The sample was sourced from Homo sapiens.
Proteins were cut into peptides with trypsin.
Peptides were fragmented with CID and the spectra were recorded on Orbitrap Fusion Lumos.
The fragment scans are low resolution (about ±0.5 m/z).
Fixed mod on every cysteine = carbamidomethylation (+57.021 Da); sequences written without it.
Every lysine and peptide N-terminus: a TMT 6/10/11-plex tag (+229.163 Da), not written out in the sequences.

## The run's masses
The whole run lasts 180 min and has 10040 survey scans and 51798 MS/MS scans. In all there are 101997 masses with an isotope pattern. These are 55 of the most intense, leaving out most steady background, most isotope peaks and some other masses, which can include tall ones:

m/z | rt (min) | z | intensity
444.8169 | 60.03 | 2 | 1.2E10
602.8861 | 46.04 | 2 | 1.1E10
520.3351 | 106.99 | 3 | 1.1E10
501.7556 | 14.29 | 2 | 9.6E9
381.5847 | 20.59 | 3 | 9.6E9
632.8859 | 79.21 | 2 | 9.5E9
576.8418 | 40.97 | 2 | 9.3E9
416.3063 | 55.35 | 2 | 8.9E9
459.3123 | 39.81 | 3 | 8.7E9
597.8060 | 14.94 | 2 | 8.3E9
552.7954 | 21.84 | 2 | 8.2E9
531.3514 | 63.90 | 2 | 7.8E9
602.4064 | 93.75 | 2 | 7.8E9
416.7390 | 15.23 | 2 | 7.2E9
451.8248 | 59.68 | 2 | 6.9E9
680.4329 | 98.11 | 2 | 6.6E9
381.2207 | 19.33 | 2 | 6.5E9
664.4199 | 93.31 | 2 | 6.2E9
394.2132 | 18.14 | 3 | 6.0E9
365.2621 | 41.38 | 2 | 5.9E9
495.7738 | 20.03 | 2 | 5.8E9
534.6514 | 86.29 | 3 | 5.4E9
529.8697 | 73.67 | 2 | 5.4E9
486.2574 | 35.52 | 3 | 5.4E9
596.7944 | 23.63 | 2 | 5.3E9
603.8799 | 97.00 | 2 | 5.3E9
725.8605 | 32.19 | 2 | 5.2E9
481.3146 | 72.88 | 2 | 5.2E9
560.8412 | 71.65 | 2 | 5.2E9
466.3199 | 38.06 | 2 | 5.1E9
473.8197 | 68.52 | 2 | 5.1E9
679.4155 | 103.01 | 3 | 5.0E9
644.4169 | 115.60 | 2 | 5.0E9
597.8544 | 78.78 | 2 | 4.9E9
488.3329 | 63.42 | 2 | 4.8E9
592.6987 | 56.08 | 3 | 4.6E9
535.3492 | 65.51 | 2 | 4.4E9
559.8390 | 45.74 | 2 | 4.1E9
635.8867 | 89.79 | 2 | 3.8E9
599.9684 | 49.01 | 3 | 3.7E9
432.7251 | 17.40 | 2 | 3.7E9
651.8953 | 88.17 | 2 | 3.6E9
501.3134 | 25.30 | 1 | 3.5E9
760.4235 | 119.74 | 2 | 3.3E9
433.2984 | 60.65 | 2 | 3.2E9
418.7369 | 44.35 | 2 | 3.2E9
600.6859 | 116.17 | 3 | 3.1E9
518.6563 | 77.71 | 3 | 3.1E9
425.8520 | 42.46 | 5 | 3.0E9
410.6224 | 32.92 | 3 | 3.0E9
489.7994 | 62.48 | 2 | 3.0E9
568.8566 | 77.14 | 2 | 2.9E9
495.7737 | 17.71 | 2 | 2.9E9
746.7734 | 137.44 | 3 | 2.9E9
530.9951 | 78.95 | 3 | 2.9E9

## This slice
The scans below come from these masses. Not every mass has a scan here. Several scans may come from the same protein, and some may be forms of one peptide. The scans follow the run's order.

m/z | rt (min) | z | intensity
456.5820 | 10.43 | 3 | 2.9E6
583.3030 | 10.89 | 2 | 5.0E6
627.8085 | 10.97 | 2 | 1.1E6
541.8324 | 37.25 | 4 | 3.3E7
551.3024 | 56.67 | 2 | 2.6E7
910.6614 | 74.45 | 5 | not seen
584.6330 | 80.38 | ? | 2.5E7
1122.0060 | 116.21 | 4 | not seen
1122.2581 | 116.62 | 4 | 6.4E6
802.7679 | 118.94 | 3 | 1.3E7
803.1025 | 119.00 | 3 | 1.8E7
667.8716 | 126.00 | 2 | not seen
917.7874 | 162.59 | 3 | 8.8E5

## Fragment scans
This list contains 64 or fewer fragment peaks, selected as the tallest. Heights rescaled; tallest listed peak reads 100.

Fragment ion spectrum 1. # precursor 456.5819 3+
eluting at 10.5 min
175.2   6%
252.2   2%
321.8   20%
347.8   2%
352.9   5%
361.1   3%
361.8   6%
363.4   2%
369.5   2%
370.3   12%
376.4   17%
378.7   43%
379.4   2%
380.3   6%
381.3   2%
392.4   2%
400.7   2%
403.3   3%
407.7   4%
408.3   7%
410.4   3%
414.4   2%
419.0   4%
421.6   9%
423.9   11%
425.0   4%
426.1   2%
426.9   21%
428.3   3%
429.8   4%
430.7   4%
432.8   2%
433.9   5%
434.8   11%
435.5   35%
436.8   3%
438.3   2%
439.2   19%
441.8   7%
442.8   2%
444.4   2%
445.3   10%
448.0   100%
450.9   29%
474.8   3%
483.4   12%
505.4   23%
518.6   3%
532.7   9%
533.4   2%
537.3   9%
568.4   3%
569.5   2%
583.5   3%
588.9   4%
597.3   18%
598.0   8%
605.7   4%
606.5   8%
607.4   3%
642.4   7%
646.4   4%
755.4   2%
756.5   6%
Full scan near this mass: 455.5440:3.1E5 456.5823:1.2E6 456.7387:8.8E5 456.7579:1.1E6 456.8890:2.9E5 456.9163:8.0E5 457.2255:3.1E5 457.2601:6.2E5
Sequences that fit:
  RAQHNEVER - fairly high
Peak assignments: 175.2 is y1, 392.4 is y6²⁺, 403.3 is y3, 439.2 is b2-H2O, 450.9 is prec-H2O³⁺, 483.4 is b6²⁺, 532.7 is b7²⁺, 597.3 is b8²⁺, 646.4 is y5

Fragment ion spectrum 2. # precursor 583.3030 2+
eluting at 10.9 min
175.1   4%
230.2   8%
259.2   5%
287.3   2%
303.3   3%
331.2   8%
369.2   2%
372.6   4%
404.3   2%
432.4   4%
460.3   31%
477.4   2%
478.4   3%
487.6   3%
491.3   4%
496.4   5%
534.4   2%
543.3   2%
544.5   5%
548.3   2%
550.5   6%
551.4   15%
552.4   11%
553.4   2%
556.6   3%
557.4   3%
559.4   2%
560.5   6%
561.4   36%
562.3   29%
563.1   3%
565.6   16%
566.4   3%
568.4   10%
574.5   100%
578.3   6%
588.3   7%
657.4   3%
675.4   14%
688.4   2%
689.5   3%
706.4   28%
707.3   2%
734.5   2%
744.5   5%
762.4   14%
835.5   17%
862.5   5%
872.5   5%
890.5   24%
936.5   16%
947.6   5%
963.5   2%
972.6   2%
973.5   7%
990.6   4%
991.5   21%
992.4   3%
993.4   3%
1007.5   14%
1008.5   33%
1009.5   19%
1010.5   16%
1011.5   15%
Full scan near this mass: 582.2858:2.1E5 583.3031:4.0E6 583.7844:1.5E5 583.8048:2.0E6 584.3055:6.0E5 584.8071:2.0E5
Sequences that fit:
  TEQSSQTR - high
Peak assignments: 175.1 is y1, 259.2 is y2-NH3, 303.3 is a1, 331.2 is b1, 404.3 is y3, 432.4 is a2, 460.3 is b2, 491.3 is y4, 561.4 is y5-NH3, 574.5 is prec-H2O²⁺, 578.3 is y5, 588.3 is b3, 657.4 is b4-H2O, 675.4 is b4, 688.4 is y6-H2O, 689.5 is y6-NH3, 706.4 is y6, 707.3 is y6+i, 744.5 is b5-H2O, 762.4 is b5, 835.5 is y7, 862.5 is a6, 872.5 is b6-H2O, 890.5 is b6, 973.5 is b7-H2O, 991.5 is b7, 992.4 is b7+i

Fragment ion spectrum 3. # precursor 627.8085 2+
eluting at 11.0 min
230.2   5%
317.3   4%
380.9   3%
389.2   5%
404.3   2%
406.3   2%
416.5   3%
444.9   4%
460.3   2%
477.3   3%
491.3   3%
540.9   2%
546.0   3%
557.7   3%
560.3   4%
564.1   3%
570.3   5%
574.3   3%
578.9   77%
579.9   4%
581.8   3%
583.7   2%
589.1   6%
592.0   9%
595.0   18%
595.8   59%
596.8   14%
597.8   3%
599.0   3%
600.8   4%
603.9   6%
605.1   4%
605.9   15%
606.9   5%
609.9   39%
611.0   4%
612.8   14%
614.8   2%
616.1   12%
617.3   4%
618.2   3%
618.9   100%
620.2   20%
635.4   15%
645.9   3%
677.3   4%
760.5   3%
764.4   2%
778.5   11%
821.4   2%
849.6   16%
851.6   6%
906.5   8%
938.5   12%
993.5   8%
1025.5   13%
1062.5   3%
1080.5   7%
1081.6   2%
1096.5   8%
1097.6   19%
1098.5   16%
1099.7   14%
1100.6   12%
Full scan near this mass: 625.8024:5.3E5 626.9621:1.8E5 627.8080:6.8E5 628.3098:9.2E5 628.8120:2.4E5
Sequences that fit:
  SSSEGTAGSSR - high
Peak assignments: 317.3 is b1, 389.2 is y4-NH3, 404.3 is b2, 406.3 is y4, 460.3 is y5-NH3, 477.3 is y5, 491.3 is b3, 560.3 is y6-H2O, 618.9 is prec-H2O²⁺, 620.2 is b4, 635.4 is y7, 677.3 is b5, 764.4 is y8, 778.5 is b6, 821.4 is a7, 849.6 is b7, 851.6 is y9, 906.5 is b8, 938.5 is y10, 993.5 is b9, 1062.5 is b10-H2O, 1080.5 is b10, 1081.6 is b10+i

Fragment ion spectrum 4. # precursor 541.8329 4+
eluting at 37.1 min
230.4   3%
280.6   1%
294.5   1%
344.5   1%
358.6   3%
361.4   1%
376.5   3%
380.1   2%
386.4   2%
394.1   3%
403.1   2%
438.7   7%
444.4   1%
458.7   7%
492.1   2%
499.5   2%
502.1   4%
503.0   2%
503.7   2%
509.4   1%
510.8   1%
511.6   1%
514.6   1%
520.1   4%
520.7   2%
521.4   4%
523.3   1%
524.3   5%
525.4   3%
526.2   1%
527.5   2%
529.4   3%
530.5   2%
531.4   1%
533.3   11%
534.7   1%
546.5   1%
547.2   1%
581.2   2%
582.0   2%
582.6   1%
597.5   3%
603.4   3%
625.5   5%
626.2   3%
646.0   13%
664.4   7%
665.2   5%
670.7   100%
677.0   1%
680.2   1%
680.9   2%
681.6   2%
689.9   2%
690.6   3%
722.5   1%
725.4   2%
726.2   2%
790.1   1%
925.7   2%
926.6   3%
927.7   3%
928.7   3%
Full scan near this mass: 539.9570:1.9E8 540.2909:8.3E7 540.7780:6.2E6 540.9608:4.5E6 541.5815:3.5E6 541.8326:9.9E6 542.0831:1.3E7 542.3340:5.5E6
Sequences that fit:
  KQAESASEAAKK - fairly high
Peak assignments: 625.5 is y8²⁺, 689.9 is y9²⁺, 725.4 is y10²⁺

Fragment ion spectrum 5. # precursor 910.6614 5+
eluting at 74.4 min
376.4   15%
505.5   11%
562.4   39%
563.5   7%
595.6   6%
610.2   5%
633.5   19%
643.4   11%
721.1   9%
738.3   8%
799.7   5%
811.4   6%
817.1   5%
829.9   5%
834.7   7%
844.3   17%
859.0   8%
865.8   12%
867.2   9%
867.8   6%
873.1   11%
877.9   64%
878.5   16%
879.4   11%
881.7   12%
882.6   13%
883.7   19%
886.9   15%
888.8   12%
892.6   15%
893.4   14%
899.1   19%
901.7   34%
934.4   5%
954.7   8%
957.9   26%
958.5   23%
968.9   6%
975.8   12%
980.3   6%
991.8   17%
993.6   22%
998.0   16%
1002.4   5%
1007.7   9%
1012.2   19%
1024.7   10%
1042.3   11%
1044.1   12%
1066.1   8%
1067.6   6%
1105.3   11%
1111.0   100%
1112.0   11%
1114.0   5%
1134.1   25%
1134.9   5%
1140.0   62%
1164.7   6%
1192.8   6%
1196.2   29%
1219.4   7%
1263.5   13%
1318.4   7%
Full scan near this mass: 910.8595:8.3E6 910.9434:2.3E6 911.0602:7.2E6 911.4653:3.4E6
Sequences that fit: no confident match

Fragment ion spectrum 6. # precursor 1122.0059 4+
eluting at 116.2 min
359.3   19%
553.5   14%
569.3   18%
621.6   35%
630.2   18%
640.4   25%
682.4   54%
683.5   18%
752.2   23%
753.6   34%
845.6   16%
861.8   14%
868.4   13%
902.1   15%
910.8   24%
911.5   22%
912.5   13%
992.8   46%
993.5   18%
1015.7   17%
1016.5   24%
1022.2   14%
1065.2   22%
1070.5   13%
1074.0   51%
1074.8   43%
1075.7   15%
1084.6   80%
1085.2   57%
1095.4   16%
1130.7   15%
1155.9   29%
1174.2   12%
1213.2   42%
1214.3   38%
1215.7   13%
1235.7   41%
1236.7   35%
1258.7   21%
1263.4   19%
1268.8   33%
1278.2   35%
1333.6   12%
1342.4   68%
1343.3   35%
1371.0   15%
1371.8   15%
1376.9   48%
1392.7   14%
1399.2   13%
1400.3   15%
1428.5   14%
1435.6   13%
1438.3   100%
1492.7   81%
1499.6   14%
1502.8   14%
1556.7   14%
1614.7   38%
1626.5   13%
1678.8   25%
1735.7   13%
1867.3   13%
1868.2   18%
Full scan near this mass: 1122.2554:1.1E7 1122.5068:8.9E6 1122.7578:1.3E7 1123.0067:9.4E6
Sequences that fit:
  EPLLPPEDDTRDNVYYYDEEGGGEEDQDFDLSQLHR - high
Peak assignments: 359.3 is b1, 569.3 is b3, 640.4 is y5, 682.4 is b4, 683.5 is b4+i, 752.2 is y12²⁺, 753.6 is y6, 861.8 is b13²⁺, 868.4 is y7, 902.1 is y16²⁺ or b14-H2O²⁺, 1015.7 is y8, 1022.2 is y18-H2O²⁺, 1074.0 is b16²⁺, 1084.6 is y27³⁺, 1155.9 is b17²⁺, 1213.2 is b18²⁺, 1235.7 is b9, 1236.7 is b9+i, 1258.7 is y10, 1268.8 is y32³⁺ or b19-H2O²⁺, 1342.4 is b20²⁺, 1399.2 is b22²⁺, 1502.8 is y12, 1556.7 is b25²⁺, 1614.7 is b26²⁺ or y13-NH3, 1735.7 is b28²⁺

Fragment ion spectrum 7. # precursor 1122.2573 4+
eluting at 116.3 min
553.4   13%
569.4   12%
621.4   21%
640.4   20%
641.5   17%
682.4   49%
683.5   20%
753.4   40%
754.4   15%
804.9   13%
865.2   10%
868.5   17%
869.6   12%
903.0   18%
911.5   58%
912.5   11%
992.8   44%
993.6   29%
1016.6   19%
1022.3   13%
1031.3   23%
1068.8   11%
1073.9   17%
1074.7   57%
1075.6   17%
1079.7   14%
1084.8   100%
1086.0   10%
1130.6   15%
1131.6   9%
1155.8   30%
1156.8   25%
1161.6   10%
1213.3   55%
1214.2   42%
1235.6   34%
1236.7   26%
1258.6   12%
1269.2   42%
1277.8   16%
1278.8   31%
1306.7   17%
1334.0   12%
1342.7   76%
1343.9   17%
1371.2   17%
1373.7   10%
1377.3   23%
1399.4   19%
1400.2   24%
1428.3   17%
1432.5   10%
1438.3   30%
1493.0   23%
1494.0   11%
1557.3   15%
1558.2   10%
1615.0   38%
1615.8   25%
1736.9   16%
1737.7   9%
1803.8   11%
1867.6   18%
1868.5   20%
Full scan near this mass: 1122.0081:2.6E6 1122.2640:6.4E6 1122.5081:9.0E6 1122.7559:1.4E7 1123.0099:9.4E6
Against scan 6, this peptide measures about 1.01 Da heavier. Shared peaks include scan 6's b9, b18²⁺, b20²⁺, y5, y6, y7, y10 and y27³⁺.
Sequences that fit:
  EPLLPPEDDTRDN[Deamidated]VYYYDEEGGGEEDQDFDLSQLHR - medium
Peak assignments: 553.4 is y4, 569.4 is b3, 640.4 is y5, 682.4 is b4, 683.5 is b4+i, 753.4 is y6, 754.4 is y6+i, 868.5 is y7, 911.5 is b14²⁺, 992.8 is b15²⁺ or y25-H2O³⁺, 1031.3 is y18²⁺, 1074.7 is b16²⁺, 1084.8 is y27³⁺, 1130.6 is y9, 1131.6 is y9+i, 1213.3 is b18²⁺, 1235.6 is b9, 1236.7 is b9+i, 1258.6 is y10, 1269.2 is y32³⁺ or b19-H2O²⁺, 1306.7 is y33³⁺, 1342.7 is b20²⁺, 1371.2 is b21²⁺, 1373.7 is y11, 1428.3 is b23²⁺, 1438.3 is b35³⁺, 1493.0 is b24²⁺ or b11, 1557.3 is b25²⁺, 1615.0 is b26²⁺, 1803.8 is b14-H2O, 1867.6 is b30²⁺

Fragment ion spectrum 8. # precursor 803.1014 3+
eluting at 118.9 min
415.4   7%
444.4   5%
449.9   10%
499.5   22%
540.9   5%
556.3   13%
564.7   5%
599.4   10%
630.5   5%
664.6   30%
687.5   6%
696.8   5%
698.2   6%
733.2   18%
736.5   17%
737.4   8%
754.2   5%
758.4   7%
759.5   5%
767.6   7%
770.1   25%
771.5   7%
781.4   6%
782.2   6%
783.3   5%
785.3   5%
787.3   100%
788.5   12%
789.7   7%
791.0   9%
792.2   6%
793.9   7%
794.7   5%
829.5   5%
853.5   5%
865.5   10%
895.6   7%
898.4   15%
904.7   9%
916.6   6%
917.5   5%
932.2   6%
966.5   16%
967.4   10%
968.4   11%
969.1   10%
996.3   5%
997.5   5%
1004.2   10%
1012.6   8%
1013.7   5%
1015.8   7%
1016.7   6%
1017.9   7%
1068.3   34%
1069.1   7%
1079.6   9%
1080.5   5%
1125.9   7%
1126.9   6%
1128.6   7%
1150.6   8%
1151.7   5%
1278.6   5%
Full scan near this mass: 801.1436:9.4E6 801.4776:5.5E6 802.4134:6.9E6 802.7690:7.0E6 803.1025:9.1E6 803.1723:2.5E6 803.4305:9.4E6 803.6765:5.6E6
Sequences that fit:
  LESAQASVLQALTEHQAQPR picked at isotope +1 - high
Peak assignments: 444.4 is a2, 599.4 is y5, 630.5 is b4, 664.6 is b11²⁺, 736.5 is y6, 737.4 is y6+i, 758.4 is b5, 771.5 is b13²⁺, 829.5 is b6, 865.5 is y7, 898.4 is b7-H2O, 904.7 is b15²⁺, 916.6 is b7, 966.5 is y8, 967.4 is y8+i, 968.4 is y18²⁺ or b16²⁺, 1004.2 is b17²⁺, 1015.8 is b8, 1068.3 is b18²⁺, 1079.6 is y9, 1080.5 is y9+i, 1128.6 is b9, 1150.6 is y10, 1151.7 is y10+i, 1278.6 is y11

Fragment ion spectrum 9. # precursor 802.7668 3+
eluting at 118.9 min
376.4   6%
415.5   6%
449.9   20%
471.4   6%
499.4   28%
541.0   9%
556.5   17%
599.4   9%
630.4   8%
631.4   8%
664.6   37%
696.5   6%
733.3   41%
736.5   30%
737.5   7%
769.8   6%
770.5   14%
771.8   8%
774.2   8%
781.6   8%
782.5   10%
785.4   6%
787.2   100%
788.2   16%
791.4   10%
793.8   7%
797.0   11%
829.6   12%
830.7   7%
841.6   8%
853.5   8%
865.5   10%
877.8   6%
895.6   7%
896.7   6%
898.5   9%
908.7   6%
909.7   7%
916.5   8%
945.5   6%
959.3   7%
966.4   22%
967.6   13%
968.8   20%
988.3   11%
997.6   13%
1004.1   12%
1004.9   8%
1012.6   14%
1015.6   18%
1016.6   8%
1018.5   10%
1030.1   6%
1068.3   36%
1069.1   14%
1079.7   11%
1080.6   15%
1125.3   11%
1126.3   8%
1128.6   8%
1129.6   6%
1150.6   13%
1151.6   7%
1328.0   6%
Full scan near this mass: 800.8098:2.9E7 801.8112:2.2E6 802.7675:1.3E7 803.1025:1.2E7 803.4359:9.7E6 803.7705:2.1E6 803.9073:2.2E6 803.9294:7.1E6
Sequences that fit:
  LESAQASVLQALTEHQAQPR - high
Peak assignments: 471.4 is y4, 599.4 is y5, 630.4 is b4, 664.6 is b11²⁺, 696.5 is y12²⁺, 736.5 is y6, 737.5 is y6+i, 771.8 is b13²⁺, 797.0 is prec-H2O³⁺, 829.6 is b6, 830.7 is b6+i, 865.5 is y7, 895.6 is b15-H2O²⁺, 898.5 is b7-H2O, 916.5 is b7, 966.4 is y8, 967.6 is y8+i, 968.8 is b16²⁺, 997.6 is b8-H2O, 1004.1 is b17²⁺, 1015.6 is b8, 1016.6 is b8+i, 1068.3 is b18²⁺, 1079.7 is y9, 1128.6 is b9, 1129.6 is b9+i, 1150.6 is y10, 1151.6 is y10+i

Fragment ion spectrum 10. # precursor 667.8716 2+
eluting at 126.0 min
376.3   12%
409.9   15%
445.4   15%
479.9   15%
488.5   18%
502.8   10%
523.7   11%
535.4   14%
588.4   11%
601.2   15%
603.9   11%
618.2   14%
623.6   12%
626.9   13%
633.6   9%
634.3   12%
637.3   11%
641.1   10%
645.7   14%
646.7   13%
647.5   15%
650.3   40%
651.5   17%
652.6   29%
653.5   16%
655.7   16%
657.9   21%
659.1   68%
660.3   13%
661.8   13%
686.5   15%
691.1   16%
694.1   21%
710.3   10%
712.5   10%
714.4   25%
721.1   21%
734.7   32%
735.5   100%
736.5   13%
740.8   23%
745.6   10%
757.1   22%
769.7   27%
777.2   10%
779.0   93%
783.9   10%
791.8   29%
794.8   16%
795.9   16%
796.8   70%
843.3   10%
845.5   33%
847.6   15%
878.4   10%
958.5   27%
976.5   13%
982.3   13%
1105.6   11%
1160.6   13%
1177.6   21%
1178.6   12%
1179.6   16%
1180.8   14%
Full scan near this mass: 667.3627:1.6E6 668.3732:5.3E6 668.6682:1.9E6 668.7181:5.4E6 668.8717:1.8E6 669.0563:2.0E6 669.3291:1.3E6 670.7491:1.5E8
Sequences that fit:
  EEILMLMAR - high
Peak assignments: 659.1 is prec-H2O²⁺, 714.4 is b4, 734.7 is y6, 845.5 is b5, 847.6 is y7, 958.5 is b6, 976.5 is y8, 1160.6 is b8

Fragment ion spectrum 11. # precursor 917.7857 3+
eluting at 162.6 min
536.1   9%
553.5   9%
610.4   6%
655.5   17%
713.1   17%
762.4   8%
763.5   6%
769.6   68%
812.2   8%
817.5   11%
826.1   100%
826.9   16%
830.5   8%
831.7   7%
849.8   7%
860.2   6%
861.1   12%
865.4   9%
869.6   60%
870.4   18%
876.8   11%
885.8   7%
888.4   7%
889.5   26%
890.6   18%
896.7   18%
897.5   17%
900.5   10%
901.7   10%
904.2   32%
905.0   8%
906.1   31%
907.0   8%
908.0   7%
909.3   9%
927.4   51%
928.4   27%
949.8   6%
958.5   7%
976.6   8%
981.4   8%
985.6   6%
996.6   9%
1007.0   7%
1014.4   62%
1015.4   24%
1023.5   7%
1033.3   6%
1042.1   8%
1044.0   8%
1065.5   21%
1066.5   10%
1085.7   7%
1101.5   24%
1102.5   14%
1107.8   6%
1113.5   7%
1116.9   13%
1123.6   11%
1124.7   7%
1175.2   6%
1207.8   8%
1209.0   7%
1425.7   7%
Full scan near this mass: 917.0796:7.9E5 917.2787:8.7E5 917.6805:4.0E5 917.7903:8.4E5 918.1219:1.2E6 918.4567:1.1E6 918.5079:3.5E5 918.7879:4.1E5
Sequences that fit:
  FADQVVSFWDLLSSPYFTEDR - fairly high
Peak assignments: 655.5 is y11-H2O²⁺ or b9²⁺, 713.1 is b10²⁺ or y12-H2O²⁺, 762.4 is a5, 769.6 is b11²⁺, 826.1 is b12²⁺, 830.5 is y6, 869.6 is b13²⁺, 888.4 is y14²⁺, 889.5 is b6, 890.6 is b6+i, 904.2 is b14-H2O²⁺, 927.4 is y7, 928.4 is y7+i, 958.5 is b7-H2O, 976.6 is b7, 981.4 is y16²⁺, 1014.4 is y8, 1015.4 is y8+i, 1101.5 is y9, 1102.5 is y9+i, 1116.9 is b17²⁺, 1123.6 is b8, 1124.7 is b8+i, 1425.7 is y12-NH3

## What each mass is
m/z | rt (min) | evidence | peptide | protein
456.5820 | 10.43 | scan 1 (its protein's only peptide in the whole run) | RAQHNEVER | USF1 (or a close relative) (rests on one peptide)
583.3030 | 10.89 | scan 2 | TEQSSQTR | OTUD4
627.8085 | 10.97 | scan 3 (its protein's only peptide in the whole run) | SSSEGTAGSSR | CCSER1 (rests on one peptide)
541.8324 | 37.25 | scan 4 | KQAESASEAAKK | BCAP31
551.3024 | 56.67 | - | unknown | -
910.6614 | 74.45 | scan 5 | unknown | -
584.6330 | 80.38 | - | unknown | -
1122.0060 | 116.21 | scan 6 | EPLLPPEDDTRDNVYYYDEEGGGEEDQDFDLSQLHR | CDH1
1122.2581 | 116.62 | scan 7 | EPLLPPEDDTRDN[Deamidated]VYYYDEEGGGEEDQDFDLSQLHR (uncertain) | CDH1, if the peptide is right
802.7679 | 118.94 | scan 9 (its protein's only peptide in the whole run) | LESAQASVLQALTEHQAQPR | FIBCD1 (rests on one peptide)
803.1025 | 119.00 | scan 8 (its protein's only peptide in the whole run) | LESAQASVLQALTEHQAQPR picked at isotope +1 | FIBCD1 (rests on one peptide)
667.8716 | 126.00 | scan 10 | EEILMLMAR | PTCD3
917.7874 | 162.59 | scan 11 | FADQVVSFWDLLSSPYFTEDR | EPPK1